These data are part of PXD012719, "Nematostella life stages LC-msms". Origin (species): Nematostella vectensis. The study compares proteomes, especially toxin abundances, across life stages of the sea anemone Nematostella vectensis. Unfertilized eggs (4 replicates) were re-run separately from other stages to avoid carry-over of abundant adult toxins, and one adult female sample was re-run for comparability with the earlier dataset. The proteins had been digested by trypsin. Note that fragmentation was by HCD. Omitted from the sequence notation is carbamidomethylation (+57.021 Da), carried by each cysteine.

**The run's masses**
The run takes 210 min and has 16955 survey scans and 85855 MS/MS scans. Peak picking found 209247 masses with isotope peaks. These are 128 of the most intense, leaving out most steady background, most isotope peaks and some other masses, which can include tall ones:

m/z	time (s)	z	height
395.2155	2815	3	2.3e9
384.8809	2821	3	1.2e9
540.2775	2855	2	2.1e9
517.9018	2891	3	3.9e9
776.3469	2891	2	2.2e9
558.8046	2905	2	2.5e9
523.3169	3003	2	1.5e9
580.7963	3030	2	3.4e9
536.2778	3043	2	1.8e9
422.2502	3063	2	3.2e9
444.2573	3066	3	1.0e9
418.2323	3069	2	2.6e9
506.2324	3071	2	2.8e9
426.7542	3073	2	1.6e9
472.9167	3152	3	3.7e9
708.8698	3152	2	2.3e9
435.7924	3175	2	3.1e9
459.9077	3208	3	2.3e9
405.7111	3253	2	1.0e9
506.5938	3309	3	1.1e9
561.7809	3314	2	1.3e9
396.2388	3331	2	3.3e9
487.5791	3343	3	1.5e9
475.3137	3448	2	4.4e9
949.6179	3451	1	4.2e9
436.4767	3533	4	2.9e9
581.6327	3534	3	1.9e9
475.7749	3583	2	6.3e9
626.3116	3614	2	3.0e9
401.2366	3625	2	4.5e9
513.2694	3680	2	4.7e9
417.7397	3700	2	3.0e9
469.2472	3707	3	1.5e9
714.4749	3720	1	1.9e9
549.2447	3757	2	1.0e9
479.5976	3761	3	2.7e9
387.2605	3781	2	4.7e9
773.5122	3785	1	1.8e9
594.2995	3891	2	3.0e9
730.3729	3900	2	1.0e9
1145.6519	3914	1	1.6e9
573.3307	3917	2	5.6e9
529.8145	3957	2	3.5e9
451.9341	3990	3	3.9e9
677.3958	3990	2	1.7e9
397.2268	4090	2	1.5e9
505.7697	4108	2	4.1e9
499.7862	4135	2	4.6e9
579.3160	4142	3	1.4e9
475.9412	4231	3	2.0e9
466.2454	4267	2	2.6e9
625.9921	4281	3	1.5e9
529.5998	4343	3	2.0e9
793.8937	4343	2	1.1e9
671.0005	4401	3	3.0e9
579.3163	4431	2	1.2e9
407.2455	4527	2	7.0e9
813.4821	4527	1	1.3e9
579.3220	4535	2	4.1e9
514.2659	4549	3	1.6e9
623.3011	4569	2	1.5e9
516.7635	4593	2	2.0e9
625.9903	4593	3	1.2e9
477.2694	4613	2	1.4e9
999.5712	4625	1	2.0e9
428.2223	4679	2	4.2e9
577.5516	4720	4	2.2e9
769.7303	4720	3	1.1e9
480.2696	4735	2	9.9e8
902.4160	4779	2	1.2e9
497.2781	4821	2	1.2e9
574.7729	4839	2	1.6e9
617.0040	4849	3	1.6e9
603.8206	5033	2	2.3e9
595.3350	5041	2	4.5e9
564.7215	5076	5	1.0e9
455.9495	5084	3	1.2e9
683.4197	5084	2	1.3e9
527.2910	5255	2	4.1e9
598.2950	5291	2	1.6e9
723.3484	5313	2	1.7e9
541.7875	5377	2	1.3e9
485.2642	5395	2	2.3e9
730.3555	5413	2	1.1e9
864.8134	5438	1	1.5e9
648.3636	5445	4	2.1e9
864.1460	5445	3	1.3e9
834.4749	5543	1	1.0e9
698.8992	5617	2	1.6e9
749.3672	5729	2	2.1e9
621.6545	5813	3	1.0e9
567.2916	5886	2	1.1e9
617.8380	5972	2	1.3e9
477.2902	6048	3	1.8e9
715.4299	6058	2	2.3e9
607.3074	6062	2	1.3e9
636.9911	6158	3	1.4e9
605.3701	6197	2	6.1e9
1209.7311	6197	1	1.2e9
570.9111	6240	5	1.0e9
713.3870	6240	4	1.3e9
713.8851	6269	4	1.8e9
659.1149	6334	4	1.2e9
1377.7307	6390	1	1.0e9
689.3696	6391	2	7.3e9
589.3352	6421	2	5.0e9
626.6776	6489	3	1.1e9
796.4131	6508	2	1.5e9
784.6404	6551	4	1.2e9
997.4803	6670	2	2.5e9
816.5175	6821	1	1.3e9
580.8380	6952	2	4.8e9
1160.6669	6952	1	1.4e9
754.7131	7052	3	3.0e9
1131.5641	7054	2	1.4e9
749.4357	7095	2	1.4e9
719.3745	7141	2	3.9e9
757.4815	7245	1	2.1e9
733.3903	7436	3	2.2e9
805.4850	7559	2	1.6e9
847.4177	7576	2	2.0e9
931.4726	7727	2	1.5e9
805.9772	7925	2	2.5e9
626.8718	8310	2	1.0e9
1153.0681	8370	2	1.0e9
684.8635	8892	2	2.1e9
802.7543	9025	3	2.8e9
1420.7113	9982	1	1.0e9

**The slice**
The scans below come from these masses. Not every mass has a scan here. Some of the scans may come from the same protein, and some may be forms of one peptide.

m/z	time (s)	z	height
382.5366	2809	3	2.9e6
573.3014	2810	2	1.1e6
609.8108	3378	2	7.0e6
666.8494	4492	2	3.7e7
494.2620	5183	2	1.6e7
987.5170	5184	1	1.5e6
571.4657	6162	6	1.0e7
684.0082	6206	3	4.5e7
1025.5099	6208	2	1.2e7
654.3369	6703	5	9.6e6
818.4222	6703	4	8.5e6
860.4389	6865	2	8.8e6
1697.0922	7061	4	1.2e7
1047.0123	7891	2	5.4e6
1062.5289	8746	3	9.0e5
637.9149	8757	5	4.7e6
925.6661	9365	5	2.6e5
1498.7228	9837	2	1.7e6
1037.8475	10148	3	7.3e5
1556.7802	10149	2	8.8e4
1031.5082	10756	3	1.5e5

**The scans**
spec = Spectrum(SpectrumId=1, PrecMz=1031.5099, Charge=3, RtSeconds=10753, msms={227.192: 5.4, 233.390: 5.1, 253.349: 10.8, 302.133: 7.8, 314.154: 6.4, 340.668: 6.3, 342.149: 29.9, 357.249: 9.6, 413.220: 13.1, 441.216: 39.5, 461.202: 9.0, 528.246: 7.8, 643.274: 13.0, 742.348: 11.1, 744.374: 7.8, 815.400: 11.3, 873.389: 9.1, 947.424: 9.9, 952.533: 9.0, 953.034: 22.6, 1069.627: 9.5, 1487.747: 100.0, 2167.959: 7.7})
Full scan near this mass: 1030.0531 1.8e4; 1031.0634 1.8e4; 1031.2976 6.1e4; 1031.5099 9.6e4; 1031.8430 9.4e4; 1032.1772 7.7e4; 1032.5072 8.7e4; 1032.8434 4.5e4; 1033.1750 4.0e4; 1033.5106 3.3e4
Top candidate: (-17.03)-QMVVSDVMEEFLTIPAYEVLCNPSPKL (confidence 90%)
Protein: Malate synthase (NEMVEDRAFT_v1g160432, A7RM90)
Marked peaks: 357.249 = y3, 815.400 = y7, 1487.747 = y13, 744.374 = y13^2, 342.149 = b3, 441.216 = b4, 528.246 = b5, 643.274 = b6, 742.348 = b7, 873.389 = b8, 314.154 = a3, 413.220 = a4, 302.133 = internal VSD, 461.202 = internal PAYE

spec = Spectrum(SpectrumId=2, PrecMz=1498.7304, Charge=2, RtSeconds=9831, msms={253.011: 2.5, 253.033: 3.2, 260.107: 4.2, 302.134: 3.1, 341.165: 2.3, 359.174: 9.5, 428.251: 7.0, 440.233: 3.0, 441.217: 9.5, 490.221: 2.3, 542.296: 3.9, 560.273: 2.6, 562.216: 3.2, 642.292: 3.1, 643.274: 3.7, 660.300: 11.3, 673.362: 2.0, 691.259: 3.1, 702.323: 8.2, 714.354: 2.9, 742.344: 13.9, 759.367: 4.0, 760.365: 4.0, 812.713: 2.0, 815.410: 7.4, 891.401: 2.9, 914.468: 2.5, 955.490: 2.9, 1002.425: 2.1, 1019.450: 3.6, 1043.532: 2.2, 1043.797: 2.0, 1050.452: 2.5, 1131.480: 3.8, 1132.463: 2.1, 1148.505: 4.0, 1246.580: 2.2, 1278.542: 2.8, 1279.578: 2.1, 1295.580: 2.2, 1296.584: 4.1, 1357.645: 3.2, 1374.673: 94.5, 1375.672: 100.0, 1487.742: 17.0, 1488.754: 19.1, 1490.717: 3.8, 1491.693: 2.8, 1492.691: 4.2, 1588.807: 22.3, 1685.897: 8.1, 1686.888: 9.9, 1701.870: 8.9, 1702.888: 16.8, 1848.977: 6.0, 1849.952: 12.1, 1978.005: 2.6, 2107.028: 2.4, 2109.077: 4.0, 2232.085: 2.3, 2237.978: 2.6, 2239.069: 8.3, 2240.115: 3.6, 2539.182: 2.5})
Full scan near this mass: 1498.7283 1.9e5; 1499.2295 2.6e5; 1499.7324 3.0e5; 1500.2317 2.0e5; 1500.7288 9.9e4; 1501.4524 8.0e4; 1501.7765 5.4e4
Top candidate: QMVVSDVMEEFLTIPAYEVLCNPSPK (confidence 99%)
Protein: Malate synthase (NEMVEDRAFT_v1g160432, A7RM90)
Marked peaks: 428.251 = y4, 542.296 = y5, 702.323 = y6, 815.410 = y7, 914.468 = y8, 1043.532 = y9, 1374.673 = y12, 1487.742 = y13, 1588.807 = y14, 1701.870 = y15, 1848.977 = y16, 1978.005 = y17, 2107.028 = y18, 2539.182 = y22, 260.107 = b2, 359.174 = b3, 660.300 = b6, 759.367 = b7, 1019.450 = b9, 1148.505 = b10, 1295.580 = b11, 1357.645 = y12-NH3, 341.165 = b3-H2O, 440.233 = b4-H2O, 441.217 = b4-NH3, 642.292 = b6-H2O, 643.274 = b6-NH3, 742.344 = b7-NH3, 1002.425 = b9-NH3, 1131.480 = b10-NH3, 1278.542 = b11-NH3, 1491.693 = b13-H2O, 1492.691 = b13-NH3, 302.134 = internal VSD, 560.273 = internal PAYEV, 1375.672 = y12 isotope, 1488.754 = y13 isotope

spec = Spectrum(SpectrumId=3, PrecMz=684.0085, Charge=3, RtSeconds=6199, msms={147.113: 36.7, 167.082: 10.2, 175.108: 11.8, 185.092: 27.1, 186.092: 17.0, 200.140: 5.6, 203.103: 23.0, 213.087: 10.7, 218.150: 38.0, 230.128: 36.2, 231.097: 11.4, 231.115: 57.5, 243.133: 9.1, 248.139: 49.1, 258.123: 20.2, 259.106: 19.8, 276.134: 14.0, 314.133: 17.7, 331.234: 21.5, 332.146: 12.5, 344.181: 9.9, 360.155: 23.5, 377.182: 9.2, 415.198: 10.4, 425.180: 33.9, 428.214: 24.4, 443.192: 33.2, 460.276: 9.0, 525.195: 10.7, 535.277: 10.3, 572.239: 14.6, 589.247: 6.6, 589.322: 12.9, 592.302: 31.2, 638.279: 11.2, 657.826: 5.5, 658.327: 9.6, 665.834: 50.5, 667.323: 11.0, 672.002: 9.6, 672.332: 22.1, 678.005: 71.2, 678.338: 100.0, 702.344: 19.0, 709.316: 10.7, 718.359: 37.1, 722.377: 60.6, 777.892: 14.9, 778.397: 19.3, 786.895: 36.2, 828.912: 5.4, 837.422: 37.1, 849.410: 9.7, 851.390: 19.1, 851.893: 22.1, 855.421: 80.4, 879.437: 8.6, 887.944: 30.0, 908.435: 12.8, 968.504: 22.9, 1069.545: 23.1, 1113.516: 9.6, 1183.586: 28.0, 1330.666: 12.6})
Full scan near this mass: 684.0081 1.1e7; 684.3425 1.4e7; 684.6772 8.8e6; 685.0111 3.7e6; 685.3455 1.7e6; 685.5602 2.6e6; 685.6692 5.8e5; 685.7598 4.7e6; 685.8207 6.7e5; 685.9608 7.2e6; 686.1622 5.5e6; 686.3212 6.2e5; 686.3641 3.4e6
Top candidate: QFTTELFNTLHEEELAK (confidence 99%)
Protein: Malate synthase (NEMVEDRAFT_v1g160432, A7RM90)
Marked peaks: 147.113 = y1, 218.150 = y2, 331.234 = y3, 460.276 = y4, 589.322 = y5, 718.359 = y6, 855.421 = y7, 428.214 = y7^2, 968.504 = y8, 1069.545 = y9, 535.277 = y9^2, 1183.586 = y10, 592.302 = y10^2, 1330.666 = y11, 665.834 = y11^2, 722.377 = y12^2, 786.895 = y13^2, 837.422 = y14^2, 887.944 = y15^2, 276.134 = b2, 377.182 = b3, 200.140 = y2-H2O, 777.892 = y13-H2O^2, 828.912 = y14-NH3^2, 879.437 = y15-NH3^2, 258.123 = b2-H2O, 259.106 = b2-NH3, 360.155 = b3-NH3, 702.344 = b6-H2O, 849.410 = b7-H2O, 657.826 = b11-H2O^2, 658.327 = b11-NH3^2, 851.390 = b14-H2O^2, 908.435 = b15-NH3^2, 248.139 = a2, 678.005 = p-H2O^3, 678.338 = p-NH3^3, 175.108 = internal TT-CO, 185.092 = internal TT-H2O, 203.103 = internal TT, 213.087 = internal TE-H2O, 231.097 = internal TE, 243.133 = internal EL, 314.133 = internal TTE-H2O, 332.146 = internal TTE, 344.181 = internal TEL, 525.195 = internal HEEE, 778.397 = y13-H2O^2 isotope, 851.893 = b14-H2O^2 isotope

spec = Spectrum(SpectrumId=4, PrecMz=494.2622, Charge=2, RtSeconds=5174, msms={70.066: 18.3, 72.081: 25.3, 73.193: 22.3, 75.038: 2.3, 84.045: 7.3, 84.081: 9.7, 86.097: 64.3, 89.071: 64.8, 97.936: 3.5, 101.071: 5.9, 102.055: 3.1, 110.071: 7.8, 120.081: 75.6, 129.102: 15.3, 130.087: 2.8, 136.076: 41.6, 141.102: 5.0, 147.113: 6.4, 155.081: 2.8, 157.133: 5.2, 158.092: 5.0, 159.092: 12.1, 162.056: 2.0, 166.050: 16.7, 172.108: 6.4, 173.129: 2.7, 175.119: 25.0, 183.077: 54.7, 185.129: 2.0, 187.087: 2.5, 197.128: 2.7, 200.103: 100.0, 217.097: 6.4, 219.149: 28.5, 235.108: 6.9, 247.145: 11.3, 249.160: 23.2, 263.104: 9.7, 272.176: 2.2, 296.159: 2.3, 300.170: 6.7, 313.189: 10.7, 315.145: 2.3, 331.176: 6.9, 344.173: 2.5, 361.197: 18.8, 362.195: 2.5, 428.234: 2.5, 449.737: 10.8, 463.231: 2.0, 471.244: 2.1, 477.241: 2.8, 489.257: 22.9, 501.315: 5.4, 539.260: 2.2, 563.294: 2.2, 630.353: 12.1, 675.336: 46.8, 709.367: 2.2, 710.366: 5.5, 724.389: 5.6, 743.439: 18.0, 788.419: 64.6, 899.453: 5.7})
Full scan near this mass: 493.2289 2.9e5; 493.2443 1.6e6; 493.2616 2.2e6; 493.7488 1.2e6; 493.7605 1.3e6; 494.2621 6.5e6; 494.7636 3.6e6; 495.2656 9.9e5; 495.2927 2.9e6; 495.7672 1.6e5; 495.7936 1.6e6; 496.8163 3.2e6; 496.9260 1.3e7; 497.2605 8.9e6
Top candidate: AQLWQWR (confidence 99%)
Protein: Malate synthase (NEMVEDRAFT_v1g160432, A7RM90)
Marked peaks: 175.119 = y1, 361.197 = y2, 489.257 = y3, 675.336 = y4, 788.419 = y5, 200.103 = b2, 313.189 = b3, 158.092 = y1-NH3, 344.173 = y2-NH3, 471.244 = y3-H2O, 899.453 = y6-NH3, 183.077 = b2-NH3, 296.159 = b3-NH3, 172.108 = a2, 272.176 = internal LW-CO, 300.170 = internal LW, 315.145 = internal WQ, 84.045 = Imm-Q-NH3, 86.097 = Imm-L/I, 101.071 = Imm-Q, 159.092 = Imm-W

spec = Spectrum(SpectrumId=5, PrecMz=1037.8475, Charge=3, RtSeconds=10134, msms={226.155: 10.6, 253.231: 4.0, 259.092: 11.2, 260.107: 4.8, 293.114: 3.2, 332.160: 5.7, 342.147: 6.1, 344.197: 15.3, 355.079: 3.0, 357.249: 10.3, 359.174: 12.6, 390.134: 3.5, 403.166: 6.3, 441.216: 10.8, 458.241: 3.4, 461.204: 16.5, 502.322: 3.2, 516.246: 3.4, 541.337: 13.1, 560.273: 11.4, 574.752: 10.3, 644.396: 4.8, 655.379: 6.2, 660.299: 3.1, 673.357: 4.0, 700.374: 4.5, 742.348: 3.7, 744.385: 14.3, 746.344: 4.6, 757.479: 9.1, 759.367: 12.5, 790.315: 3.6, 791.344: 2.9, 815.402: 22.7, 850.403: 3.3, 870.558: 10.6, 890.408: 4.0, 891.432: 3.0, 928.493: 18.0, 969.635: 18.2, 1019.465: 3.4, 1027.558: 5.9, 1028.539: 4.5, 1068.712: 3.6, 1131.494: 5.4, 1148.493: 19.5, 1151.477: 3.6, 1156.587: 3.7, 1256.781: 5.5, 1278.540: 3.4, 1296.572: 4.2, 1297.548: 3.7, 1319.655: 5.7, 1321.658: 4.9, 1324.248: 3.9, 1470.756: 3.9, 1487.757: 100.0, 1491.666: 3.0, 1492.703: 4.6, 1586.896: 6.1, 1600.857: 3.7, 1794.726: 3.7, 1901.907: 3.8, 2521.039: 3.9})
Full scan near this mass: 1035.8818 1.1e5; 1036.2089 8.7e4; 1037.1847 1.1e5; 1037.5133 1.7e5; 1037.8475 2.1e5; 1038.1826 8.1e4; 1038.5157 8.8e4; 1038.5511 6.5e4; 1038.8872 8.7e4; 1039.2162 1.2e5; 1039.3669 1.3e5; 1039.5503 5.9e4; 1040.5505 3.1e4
Top candidate: QMVVSDVMEEFLTIPAYEVLCNPSPKL with an M+2 precursor (confidence 99%)
Protein: Malate synthase (NEMVEDRAFT_v1g160432, A7RM90)
Marked peaks: 357.249 = y3, 541.337 = y5, 655.379 = y6, 815.402 = y7, 928.493 = y8, 1027.558 = y9, 1156.587 = y10, 1319.655 = y11, 1487.757 = y13, 744.385 = y13^2, 1600.857 = y14, 260.107 = b2, 359.174 = b3, 458.241 = b4, 660.299 = b6, 759.367 = b7, 890.408 = b8, 1019.465 = b9, 1148.493 = b10, 1470.756 = y13-NH3, 342.147 = b3-NH3, 441.216 = b4-NH3, 742.348 = b7-NH3, 1278.540 = b11-NH3, 1491.666 = b13-H2O, 226.155 = internal PK, 259.092 = internal EE, 293.114 = internal YE, 332.160 = internal PAY, 390.134 = internal MEE, 461.204 = internal PAYE, 560.273 = internal PAYEV, 673.357 = internal PAYEVL

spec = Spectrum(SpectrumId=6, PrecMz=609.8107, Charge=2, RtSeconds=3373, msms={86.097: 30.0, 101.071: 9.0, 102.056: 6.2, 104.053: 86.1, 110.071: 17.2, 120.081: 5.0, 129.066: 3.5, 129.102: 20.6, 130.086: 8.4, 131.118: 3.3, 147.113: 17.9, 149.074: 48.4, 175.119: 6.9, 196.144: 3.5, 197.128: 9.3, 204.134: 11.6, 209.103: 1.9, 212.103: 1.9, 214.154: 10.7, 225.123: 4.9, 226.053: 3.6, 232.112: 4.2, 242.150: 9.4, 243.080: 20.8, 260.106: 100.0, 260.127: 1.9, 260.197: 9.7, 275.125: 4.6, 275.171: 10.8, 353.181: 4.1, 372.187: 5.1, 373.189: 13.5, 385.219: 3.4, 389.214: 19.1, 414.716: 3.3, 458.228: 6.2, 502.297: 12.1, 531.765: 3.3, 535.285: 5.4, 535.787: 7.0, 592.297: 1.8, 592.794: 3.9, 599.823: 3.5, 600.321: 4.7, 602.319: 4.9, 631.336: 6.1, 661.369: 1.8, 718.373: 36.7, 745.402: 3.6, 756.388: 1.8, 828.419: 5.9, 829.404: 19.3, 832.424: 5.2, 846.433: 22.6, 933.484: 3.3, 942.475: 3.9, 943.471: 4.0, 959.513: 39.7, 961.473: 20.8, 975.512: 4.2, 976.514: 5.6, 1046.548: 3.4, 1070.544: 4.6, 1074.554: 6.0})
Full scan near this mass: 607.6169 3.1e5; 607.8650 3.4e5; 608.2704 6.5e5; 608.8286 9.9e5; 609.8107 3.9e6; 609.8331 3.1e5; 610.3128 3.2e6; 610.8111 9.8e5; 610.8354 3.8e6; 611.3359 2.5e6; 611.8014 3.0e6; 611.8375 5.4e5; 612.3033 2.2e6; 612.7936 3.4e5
Top candidate: MQIQSEINAGK (confidence 99%)
Protein: Malate synthase (NEMVEDRAFT_v1g160432, A7RM90)
Marked peaks: 147.113 = y1, 204.134 = y2, 275.171 = y3, 389.214 = y4, 502.297 = y5, 631.336 = y6, 718.373 = y7, 846.433 = y8, 959.513 = y9, 260.106 = b2, 373.189 = b3, 129.102 = y1-H2O, 130.086 = y1-NH3, 372.187 = y4-NH3, 828.419 = y8-H2O, 829.404 = y8-NH3, 414.716 = y8-H2O^2, 1070.544 = y10-NH3, 535.285 = y10-H2O^2, 243.080 = b2-NH3, 232.112 = a2, 129.066 = internal AG, 214.154 = internal QI-CO, 242.150 = internal QI, 86.097 = Imm-L/I, 101.071 = Imm-Q, 102.056 = Imm-E, 104.053 = Imm-M, 535.787 = y10-H2O^2 isotope

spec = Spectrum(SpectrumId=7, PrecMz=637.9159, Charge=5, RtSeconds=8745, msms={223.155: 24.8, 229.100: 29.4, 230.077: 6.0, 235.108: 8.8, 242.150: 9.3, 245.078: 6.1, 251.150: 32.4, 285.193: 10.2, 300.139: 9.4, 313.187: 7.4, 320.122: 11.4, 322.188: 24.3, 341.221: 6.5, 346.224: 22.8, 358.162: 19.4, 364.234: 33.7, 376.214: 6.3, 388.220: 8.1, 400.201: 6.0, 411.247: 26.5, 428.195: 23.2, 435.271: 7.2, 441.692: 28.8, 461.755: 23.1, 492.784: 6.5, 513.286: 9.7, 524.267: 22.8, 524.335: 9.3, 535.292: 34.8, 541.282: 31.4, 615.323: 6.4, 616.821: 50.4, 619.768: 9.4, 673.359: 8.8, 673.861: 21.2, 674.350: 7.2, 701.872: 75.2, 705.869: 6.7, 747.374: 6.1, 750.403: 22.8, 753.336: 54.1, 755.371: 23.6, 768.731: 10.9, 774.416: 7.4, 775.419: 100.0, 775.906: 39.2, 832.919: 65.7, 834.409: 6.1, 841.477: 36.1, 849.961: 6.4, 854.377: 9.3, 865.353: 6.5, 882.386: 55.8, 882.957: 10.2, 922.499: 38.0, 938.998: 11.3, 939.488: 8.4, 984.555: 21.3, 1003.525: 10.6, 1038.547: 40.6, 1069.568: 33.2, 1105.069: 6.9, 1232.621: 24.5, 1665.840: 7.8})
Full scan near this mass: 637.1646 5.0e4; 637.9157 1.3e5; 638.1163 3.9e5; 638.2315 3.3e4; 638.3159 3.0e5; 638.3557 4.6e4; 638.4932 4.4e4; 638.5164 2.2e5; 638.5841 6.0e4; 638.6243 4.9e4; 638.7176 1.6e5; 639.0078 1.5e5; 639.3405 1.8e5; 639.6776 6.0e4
Top candidate: HIICDNEPMAGALVDFGLYFFHNLHVR (confidence 99%)
Protein: Malate synthase (NEMVEDRAFT_v1g160432, A7RM90)
Marked peaks: 411.247 = y3, 524.335 = y4, 388.220 = y6^2, 922.499 = y7, 461.755 = y7^2, 1069.568 = y8, 535.292 = y8^2, 1232.621 = y9, 616.821 = y9^2, 673.359 = y10^2, 701.872 = y11^2, 832.919 = y13^2, 938.998 = y15^2, 1038.547 = y18^2, 768.731 = y20^3, 251.150 = b2, 364.234 = b3, 524.267 = b4, 753.336 = b6, 882.386 = b7, 441.692 = b7^2, 619.768 = b11^2, 346.224 = b3-H2O, 865.353 = b7-NH3, 223.155 = a2, 229.100 = internal PM, 230.077 = internal DN, 242.150 = internal GAL, 300.139 = internal PMA, 313.187 = internal AGAL, 320.122 = internal DFG, 341.221 = internal GALV, 428.195 = internal PMAGA, 541.282 = internal PMAGAL

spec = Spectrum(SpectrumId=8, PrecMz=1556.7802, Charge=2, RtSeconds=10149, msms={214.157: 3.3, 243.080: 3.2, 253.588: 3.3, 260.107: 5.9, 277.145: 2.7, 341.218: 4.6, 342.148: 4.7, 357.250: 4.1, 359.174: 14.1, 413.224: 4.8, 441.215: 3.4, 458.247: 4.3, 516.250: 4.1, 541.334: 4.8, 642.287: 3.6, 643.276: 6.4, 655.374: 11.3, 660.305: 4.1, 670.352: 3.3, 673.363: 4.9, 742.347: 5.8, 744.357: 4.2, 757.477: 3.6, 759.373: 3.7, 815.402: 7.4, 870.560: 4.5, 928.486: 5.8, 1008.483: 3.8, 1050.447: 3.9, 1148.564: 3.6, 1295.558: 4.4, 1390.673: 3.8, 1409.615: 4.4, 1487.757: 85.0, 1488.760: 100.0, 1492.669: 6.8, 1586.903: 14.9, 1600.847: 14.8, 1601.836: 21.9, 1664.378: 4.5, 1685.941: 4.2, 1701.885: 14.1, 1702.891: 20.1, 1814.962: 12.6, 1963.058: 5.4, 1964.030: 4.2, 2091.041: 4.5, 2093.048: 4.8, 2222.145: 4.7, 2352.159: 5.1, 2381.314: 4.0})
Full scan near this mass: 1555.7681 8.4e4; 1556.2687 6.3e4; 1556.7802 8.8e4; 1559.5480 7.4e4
Top candidate: QMVVSDVMEEFLTIPAYEVLCNPSPKL with an M+3 precursor (confidence 99%)
Protein: Malate synthase (NEMVEDRAFT_v1g160432, A7RM90)
Marked peaks: 357.250 = y3, 541.334 = y5, 655.374 = y6, 815.402 = y7, 928.486 = y8, 1487.757 = y13, 1600.847 = y14, 1701.885 = y15, 1814.962 = y16, 260.107 = b2, 359.174 = b3, 458.247 = b4, 660.305 = b6, 759.373 = b7, 1295.558 = b11, 243.080 = b2-NH3, 342.148 = b3-NH3, 441.215 = b4-NH3, 642.287 = b6-H2O, 643.276 = b6-NH3, 742.347 = b7-NH3, 1492.669 = b13-NH3, 1488.760 = y13 isotope, 1702.891 = y15 isotope

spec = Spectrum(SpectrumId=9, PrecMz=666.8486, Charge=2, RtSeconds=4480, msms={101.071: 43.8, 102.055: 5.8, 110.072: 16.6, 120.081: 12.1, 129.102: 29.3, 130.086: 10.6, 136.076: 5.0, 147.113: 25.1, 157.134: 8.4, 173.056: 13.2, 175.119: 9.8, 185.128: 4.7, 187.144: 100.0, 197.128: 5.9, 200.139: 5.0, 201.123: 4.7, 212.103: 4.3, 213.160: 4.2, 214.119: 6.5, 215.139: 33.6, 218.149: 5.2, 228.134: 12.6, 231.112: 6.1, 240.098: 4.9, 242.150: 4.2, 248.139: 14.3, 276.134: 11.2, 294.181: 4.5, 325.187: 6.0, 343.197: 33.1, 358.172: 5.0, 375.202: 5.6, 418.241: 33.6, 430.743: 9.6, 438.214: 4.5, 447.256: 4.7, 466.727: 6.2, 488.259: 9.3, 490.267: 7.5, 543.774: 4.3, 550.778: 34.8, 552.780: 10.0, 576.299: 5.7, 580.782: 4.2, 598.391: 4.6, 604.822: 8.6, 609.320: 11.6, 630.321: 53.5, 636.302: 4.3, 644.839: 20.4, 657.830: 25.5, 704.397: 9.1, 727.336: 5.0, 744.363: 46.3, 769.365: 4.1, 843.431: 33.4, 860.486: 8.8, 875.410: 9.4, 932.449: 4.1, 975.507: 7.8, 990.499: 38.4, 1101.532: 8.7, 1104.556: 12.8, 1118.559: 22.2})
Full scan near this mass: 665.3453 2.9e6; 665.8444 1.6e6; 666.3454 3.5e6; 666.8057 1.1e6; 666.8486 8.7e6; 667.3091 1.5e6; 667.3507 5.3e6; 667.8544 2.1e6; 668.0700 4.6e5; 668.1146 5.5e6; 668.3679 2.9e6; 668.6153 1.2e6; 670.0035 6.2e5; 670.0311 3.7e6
Top candidate: TIQFVNPDGSVR (confidence 99%)
Protein: Malate synthase (NEMVEDRAFT_v1g160432, A7RM90)
Marked peaks: 175.119 = y1, 418.241 = y4, 630.321 = y6, 744.363 = y7, 843.431 = y8, 990.499 = y9, 1118.559 = y10, 215.139 = b2, 343.197 = b3, 490.267 = b4, 727.336 = y7-NH3, 1101.532 = y10-NH3, 550.778 = y10-H2O^2, 197.128 = b2-H2O, 325.187 = b3-H2O, 187.144 = a2, 173.056 = internal DG, 212.103 = internal NP, 214.119 = internal VN, 242.150 = internal IQ, 248.139 = internal QF-CO, 276.134 = internal QF, 375.202 = internal QFV, 101.071 = Imm-Q, 120.081 = Imm-F

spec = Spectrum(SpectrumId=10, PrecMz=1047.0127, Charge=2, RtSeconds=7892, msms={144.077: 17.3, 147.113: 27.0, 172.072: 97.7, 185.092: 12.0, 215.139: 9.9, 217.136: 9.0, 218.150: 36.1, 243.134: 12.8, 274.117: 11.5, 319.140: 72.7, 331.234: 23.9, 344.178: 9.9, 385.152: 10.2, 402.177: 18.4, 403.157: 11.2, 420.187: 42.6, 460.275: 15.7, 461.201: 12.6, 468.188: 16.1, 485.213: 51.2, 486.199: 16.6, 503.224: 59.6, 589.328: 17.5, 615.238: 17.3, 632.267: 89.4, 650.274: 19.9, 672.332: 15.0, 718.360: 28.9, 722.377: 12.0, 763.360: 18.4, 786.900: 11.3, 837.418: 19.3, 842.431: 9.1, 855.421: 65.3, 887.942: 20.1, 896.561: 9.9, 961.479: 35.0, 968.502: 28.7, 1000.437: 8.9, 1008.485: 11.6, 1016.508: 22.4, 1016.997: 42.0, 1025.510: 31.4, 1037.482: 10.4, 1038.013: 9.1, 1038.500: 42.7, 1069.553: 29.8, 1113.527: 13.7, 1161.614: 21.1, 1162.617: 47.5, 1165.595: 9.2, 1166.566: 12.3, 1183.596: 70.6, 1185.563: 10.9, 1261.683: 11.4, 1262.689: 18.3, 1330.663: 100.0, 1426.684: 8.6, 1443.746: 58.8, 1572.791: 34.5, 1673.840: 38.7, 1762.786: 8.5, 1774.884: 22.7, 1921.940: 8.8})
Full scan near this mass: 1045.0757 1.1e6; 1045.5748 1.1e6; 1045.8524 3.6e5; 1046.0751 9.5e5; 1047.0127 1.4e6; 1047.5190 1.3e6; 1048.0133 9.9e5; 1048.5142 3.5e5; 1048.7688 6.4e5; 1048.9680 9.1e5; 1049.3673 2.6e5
Relative to scan 3, the neutral mass is about 43.01 Da heavier. Shared peaks include that scan's y8, y9, y10, y11, y12^2, y13^2, y14^2 and y15^2. Shifted by that mass: scan 3's b2 to 319.140, b3 to 420.187.
Top candidate: (+43.01)-QFTTELFNTLHEEELAK (confidence 90%)
Protein: Malate synthase (NEMVEDRAFT_v1g160432, A7RM90)
Marked peaks: 147.113 = y1, 218.150 = y2, 331.234 = y3, 460.275 = y4, 718.360 = y6, 855.421 = y7, 968.502 = y8, 1069.553 = y9, 1183.596 = y10, 1330.663 = y11, 1443.746 = y12, 722.377 = y12^2, 1572.791 = y13, 786.900 = y13^2, 1673.840 = y14, 837.418 = y14^2, 1774.884 = y15, 887.942 = y15^2, 1921.940 = y16, 961.479 = y16^2, 172.072 = b1, 319.140 = b2, 420.187 = b3, 650.274 = b5, 763.360 = b6, 1762.786 = b14, 1165.595 = y10-H2O, 1166.566 = y10-NH3, 402.177 = b3-H2O, 403.157 = b3-NH3, 503.224 = b4-H2O, 632.267 = b5-H2O, 144.077 = a1, 1038.013 = p-H2O^2, 1038.500 = p-NH3^2, 215.139 = internal TL, 243.134 = internal EL, 344.178 = internal TEL

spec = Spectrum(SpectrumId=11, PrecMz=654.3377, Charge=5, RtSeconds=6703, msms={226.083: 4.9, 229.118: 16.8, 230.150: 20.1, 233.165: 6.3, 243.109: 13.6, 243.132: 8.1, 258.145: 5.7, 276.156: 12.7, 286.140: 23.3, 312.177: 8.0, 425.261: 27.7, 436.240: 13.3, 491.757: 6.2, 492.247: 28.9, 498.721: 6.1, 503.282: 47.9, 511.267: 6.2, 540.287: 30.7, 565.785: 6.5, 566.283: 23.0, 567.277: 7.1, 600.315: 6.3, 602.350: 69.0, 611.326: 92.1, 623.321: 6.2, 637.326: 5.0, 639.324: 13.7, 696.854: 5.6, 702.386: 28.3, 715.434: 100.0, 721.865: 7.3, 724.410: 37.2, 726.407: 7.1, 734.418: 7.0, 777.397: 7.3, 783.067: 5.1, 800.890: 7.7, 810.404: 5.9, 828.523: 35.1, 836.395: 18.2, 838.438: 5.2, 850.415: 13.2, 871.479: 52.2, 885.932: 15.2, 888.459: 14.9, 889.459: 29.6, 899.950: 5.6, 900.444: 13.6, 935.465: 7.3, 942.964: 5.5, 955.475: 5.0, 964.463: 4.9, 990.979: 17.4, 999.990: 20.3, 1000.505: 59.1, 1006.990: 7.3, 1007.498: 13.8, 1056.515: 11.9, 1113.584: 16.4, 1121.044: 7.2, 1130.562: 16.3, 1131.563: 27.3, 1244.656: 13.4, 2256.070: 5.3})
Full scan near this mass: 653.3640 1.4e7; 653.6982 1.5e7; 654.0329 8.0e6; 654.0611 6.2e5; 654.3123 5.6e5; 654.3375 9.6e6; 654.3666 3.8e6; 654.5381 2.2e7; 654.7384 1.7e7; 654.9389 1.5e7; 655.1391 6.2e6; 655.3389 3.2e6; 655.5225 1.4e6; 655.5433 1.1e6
Top candidate: GVEVVSDVHPDHAHILSYQALEFLADLHR (confidence 90%)
Protein: Malate synthase (NEMVEDRAFT_v1g160432, A7RM90)
Marked peaks: 312.177 = y2, 425.261 = y3, 540.287 = y4, 611.326 = y5, 724.410 = y6, 871.479 = y7, 436.240 = y7^2, 1000.505 = y8, 1113.584 = y9, 838.438 = y14^2, 286.140 = b3, 491.757 = y8-H2O^2, 492.247 = y8-NH3^2, 258.145 = a3, 503.282 = internal LEFL

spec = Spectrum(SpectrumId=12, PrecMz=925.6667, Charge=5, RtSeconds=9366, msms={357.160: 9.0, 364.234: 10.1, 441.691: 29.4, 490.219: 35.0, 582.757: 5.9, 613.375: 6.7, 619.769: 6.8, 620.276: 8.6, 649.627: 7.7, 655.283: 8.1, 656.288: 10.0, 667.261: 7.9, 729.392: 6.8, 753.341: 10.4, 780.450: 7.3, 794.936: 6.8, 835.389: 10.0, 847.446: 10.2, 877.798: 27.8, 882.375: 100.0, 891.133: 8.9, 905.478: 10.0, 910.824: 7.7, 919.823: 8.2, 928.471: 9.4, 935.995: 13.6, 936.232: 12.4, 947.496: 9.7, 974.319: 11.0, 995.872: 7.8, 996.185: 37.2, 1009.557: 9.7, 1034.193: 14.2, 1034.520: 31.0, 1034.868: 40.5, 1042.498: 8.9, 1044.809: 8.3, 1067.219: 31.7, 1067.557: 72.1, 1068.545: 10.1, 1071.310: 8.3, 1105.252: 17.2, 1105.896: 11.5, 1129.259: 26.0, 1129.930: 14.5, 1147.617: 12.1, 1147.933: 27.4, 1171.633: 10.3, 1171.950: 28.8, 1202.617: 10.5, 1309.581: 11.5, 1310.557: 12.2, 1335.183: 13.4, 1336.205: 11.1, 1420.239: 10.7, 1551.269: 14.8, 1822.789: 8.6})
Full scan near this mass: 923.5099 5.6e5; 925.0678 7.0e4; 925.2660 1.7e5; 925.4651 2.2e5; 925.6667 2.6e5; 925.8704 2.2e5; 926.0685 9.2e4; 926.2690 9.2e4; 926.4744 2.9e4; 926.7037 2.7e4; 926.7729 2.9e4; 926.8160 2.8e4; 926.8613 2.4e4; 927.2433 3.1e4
Top candidate: HIICDNEPMAGALVDFGLYFFHN(+0.98)LHVRLAANSAPYFYLPK with an M+2 precursor (confidence 45%) / HIICDNEPMAGALVDFGLYFFHNLHVRLAAN(+0.98)SAPYFYLPK with an M+2 precursor (confidence 40%) / another sequence or form (confidence 15%)
Protein: Malate synthase (NEMVEDRAFT_v1g160432, A7RM90)
Marked peaks (best match): 1335.183 = y22^2, 1420.239 = y24^2, 996.185 = y25^3, 1551.269 = y26^2, 1034.520 = y26^3, 1067.557 = y27^3, 1105.252 = y28^3, 1147.933 = y30^3, 1171.633 = y31^3, 364.234 = b3, 753.341 = b6, 882.375 = b7, 441.691 = b7^2, 490.219 = b8^2, 619.769 = b11^2, 1309.581 = b12, 655.283 = b12^2, 1068.545 = y9-NH3, 357.160 = internal PMAG, 620.276 = b11^2 isotope

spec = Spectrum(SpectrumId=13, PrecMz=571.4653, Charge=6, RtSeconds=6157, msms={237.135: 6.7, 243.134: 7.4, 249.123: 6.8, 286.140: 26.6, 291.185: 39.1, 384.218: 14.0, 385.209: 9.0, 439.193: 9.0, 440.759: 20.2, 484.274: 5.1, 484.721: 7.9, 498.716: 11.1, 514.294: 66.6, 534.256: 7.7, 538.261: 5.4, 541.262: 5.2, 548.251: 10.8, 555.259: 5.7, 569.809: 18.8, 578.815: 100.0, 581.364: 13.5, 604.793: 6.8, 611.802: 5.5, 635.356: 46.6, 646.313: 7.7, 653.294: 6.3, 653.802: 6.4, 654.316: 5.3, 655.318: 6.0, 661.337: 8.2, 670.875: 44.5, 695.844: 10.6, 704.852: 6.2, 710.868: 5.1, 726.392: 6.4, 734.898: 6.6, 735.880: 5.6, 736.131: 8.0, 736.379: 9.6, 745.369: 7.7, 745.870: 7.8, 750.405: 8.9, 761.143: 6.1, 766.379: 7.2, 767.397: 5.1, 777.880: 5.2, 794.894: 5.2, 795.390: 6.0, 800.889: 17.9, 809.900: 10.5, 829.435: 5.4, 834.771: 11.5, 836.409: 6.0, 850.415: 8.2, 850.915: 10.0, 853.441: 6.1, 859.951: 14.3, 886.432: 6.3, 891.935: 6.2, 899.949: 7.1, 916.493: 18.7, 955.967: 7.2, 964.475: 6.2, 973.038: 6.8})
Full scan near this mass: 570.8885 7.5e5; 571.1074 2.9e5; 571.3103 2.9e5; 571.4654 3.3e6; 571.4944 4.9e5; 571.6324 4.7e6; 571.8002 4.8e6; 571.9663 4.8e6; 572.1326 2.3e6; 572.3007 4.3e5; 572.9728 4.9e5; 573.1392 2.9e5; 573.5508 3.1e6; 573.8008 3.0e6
Relative to scan 11, this peptide measures about 156.10 Da heavier. Recurring here: that scan's b3. Moved by the same mass, divided by the ion's charge: scan 11's y3 to 581.364 (y4 here), y7^2 to 514.294 (y8^2 here), y14^2 to 916.493 (y15^2 here).
Top candidate: GVEVVSDVHPDHAHILSYQALEFLADLHRR (confidence 99%)
Protein: Malate synthase (NEMVEDRAFT_v1g160432, A7RM90)
Marked peaks: 581.364 = y4, 291.185 = y4^2, 384.218 = y6^2, 440.759 = y7^2, 514.294 = y8^2, 578.815 = y9^2, 635.356 = y10^2, 670.875 = y11^2, 734.898 = y12^2, 859.951 = y14^2, 916.493 = y15^2, 973.038 = y16^2, 834.771 = y21^3, 286.140 = b3, 385.209 = b4, 484.274 = b5, 853.441 = b16^2, 750.405 = y6-NH3, 569.809 = y9-H2O^2, 726.392 = y12-NH3^2, 767.397 = b8-H2O, 237.135 = internal VH, 243.134 = internal LE, 439.193 = internal SDVH

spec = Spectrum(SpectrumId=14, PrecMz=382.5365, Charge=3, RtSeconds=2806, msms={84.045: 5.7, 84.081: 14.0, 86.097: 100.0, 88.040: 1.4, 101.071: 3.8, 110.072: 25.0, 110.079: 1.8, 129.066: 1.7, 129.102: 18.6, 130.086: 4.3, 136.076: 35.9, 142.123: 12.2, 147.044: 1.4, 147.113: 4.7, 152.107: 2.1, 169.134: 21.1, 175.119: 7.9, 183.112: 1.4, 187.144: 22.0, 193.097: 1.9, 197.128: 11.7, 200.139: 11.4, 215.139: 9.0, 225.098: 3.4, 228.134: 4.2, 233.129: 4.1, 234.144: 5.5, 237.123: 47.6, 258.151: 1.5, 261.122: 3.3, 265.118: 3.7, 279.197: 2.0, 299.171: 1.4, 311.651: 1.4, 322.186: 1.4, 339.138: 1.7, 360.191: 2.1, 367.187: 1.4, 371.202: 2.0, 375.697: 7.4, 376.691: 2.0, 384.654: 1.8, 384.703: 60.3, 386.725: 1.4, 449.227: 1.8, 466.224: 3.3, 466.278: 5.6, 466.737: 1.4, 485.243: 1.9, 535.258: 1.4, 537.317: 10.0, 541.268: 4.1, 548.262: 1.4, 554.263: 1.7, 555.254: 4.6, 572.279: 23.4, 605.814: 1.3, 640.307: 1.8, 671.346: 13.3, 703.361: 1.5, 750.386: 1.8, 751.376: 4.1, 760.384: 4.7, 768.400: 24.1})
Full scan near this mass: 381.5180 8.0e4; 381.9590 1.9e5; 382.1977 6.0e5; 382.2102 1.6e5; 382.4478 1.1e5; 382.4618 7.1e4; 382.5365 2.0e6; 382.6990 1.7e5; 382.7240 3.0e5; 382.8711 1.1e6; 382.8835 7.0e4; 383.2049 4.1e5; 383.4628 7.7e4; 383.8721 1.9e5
Top candidate: ITYPVSNHSK (confidence 99%)
Protein: Malate synthase (NEMVEDRAFT_v1g160432, A7RM90)
Marked peaks: 147.113 = y1, 234.144 = y2, 371.202 = y3, 485.243 = y4, 572.279 = y5, 671.346 = y6, 768.400 = y7, 384.703 = y7^2, 215.139 = b2, 129.102 = y1-H2O, 130.086 = y1-NH3, 554.263 = y5-H2O, 555.254 = y5-NH3, 750.386 = y7-H2O, 751.376 = y7-NH3, 375.697 = y7-H2O^2, 197.128 = b2-H2O, 360.191 = b3-H2O, 187.144 = a2, 225.098 = internal HS, 233.129 = internal YP-CO, 237.123 = internal TY-CO, 261.122 = internal YP, 265.118 = internal TY, 339.138 = internal SNH, 535.258 = internal PVSNH, 84.081 = Imm-K-NH3, 86.097 = Imm-L/I, 110.072 = Imm-H, 136.076 = Imm-Y

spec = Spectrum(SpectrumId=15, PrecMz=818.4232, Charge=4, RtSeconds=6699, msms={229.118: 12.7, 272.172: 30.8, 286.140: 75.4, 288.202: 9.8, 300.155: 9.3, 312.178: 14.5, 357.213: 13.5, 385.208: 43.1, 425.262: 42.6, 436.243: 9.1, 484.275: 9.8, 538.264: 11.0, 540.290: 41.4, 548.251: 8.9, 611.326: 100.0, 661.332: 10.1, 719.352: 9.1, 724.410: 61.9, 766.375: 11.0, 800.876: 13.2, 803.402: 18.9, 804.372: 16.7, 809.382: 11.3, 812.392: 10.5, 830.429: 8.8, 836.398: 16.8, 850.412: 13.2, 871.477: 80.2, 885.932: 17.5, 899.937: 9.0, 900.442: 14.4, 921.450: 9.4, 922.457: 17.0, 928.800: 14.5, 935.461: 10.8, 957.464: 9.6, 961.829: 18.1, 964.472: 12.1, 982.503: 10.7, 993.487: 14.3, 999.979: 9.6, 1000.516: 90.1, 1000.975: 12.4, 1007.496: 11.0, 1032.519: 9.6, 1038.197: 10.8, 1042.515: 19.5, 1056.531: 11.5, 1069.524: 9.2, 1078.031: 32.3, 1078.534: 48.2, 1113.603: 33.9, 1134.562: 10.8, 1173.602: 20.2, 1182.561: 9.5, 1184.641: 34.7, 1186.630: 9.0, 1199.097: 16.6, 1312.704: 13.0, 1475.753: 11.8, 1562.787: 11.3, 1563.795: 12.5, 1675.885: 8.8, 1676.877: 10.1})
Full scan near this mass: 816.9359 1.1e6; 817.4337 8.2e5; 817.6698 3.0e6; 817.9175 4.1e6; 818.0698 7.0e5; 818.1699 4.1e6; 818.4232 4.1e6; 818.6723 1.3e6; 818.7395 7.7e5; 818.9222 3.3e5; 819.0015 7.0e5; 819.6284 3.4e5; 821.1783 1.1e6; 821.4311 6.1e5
Top candidate: GVEVVSDVHPDHAHILSYQALEFLADLHR with an M+3 precursor (confidence 99%)
Protein: Malate synthase (NEMVEDRAFT_v1g160432, A7RM90)
Marked peaks: 312.178 = y2, 425.262 = y3, 540.290 = y4, 611.326 = y5, 724.410 = y6, 871.477 = y7, 436.243 = y7^2, 1000.516 = y8, 1113.603 = y9, 1184.641 = y10, 1312.704 = y11, 1475.753 = y12, 1562.787 = y13, 1675.885 = y14, 1173.602 = y20^2, 928.800 = y24^3, 961.829 = y25^3, 286.140 = b3, 385.208 = b4, 484.275 = b5, 922.457 = b9, 1042.515 = b19^2, 1078.031 = b20^2, 1199.097 = b22^2, 982.503 = y8-H2O, 1069.524 = b20-NH3^2, 357.213 = a4, 229.118 = internal VE, 300.155 = internal LAD, 1078.534 = b20^2 isotope, 1563.795 = y13 isotope, 1676.877 = y14 isotope

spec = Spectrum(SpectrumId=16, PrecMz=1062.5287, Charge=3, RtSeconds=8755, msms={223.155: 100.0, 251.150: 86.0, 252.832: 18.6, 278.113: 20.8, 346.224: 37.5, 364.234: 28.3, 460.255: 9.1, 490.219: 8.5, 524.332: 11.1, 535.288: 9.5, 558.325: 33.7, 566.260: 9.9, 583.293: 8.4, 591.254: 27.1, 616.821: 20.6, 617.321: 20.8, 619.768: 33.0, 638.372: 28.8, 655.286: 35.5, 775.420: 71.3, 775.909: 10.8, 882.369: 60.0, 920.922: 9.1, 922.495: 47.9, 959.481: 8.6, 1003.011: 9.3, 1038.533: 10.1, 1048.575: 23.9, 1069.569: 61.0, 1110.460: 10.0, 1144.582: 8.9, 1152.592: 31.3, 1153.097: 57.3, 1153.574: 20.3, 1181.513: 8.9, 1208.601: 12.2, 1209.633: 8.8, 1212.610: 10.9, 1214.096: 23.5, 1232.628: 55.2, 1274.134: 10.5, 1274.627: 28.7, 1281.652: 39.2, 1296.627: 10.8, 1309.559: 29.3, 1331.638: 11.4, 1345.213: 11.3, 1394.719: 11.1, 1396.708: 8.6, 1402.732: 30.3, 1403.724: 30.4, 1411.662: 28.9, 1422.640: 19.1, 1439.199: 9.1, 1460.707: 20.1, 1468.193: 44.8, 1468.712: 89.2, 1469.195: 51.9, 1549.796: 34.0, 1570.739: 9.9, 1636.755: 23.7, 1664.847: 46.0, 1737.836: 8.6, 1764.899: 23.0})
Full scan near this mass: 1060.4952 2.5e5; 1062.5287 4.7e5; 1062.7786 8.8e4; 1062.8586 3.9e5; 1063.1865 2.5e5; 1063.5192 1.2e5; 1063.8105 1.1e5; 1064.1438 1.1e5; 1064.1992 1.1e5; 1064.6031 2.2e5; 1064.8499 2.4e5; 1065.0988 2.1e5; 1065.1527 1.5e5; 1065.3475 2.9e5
The same neutral mass as scan 7, in a different charge state and at about the same time. Shared peaks include scan 7's b11^2, y4, y7, y8, y8^2, y9, y9^2 and y18^2.
Top candidate: HIICDNEPMAGALVDFGLYFFHNLHVR (confidence 90%)
Protein: Malate synthase (NEMVEDRAFT_v1g160432, A7RM90)
Marked peaks: 524.332 = y4, 638.372 = y5, 775.420 = y6, 922.495 = y7, 1069.569 = y8, 535.288 = y8^2, 1232.628 = y9, 616.821 = y9^2, 1402.732 = y11, 1549.796 = y12, 1664.847 = y13, 1003.011 = y17^2, 1038.533 = y18^2, 1152.592 = y20^2, 1274.134 = y22^2, 1411.662 = y24^2, 1468.193 = y25^2, 251.150 = b2, 364.234 = b3, 882.369 = b7, 490.219 = b8^2, 1110.460 = b9, 1181.513 = b10, 591.254 = b10^2, 619.768 = b11^2, 1309.559 = b12, 655.286 = b12^2, 1422.640 = b13, 1636.755 = b15, 920.922 = b17^2, 1331.638 = b23^2, 1208.601 = y21-NH3^2, 346.224 = b3-H2O, 223.155 = a2, 617.321 = y9^2 isotope, 1153.097 = y20^2 isotope, 1274.627 = y22^2 isotope, 1403.724 = y11 isotope

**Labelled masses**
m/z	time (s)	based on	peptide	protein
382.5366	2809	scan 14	ITYPVSNHSK	Malate synthase (A7RM90)
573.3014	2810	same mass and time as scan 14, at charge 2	ITYPVSNHSK	Malate synthase (A7RM90)
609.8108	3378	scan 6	MQIQSEINAGK	Malate synthase (A7RM90)
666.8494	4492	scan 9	TIQFVNPDGSVR	Malate synthase (A7RM90)
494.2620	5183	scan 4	AQLWQWR	Malate synthase (A7RM90)
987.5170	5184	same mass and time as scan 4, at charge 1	AQLWQWR	Malate synthase (A7RM90)
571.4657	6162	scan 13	GVEVVSDVHPDHAHILSYQALEFLADLHRR	Malate synthase (A7RM90)
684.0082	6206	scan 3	QFTTELFNTLHEEELAK	Malate synthase (A7RM90)
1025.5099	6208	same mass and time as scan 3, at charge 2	QFTTELFNTLHEEELAK	Malate synthase (A7RM90)
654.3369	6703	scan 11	GVEVVSDVHPDHAHILSYQALEFLADLHR	Malate synthase (A7RM90)
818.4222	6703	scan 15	GVEVVSDVHPDHAHILSYQALEFLADLHR with an M+3 precursor	Malate synthase (A7RM90)
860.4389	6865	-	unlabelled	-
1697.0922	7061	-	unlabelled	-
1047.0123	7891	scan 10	(+43.01)-QFTTELFNTLHEEELAK	Malate synthase (A7RM90)
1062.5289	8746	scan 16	HIICDNEPMAGALVDFGLYFFHNLHVR	Malate synthase (A7RM90)
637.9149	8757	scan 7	HIICDNEPMAGALVDFGLYFFHNLHVR	Malate synthase (A7RM90)
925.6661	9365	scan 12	HIICDNEPMAGALVDFGLYFFHN(+0.98)LHVRLAANSAPYFYLPK with an M+2 precursor (uncertain)	Malate synthase (A7RM90)
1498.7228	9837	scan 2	QMVVSDVMEEFLTIPAYEVLCNPSPK	Malate synthase (A7RM90)
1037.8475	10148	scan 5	QMVVSDVMEEFLTIPAYEVLCNPSPKL with an M+2 precursor	Malate synthase (A7RM90)
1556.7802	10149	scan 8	QMVVSDVMEEFLTIPAYEVLCNPSPKL with an M+3 precursor	Malate synthase (A7RM90)
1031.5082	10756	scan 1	(-17.03)-QMVVSDVMEEFLTIPAYEVLCNPSPKL	Malate synthase (A7RM90)

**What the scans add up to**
- Scans 1, 2, 3, 4, 5, 6, 7, 8, 9, 10, 11, 12, 13, 14, 15 and 16: 11 peptides of Malate synthase (NEMVEDRAFT_v1g160432, A7RM90). These scans cover residues 8-37, 50-60, 62-71, 138-149, 171-210, 453-459, 470-486 and 504-530 of its 530 residues.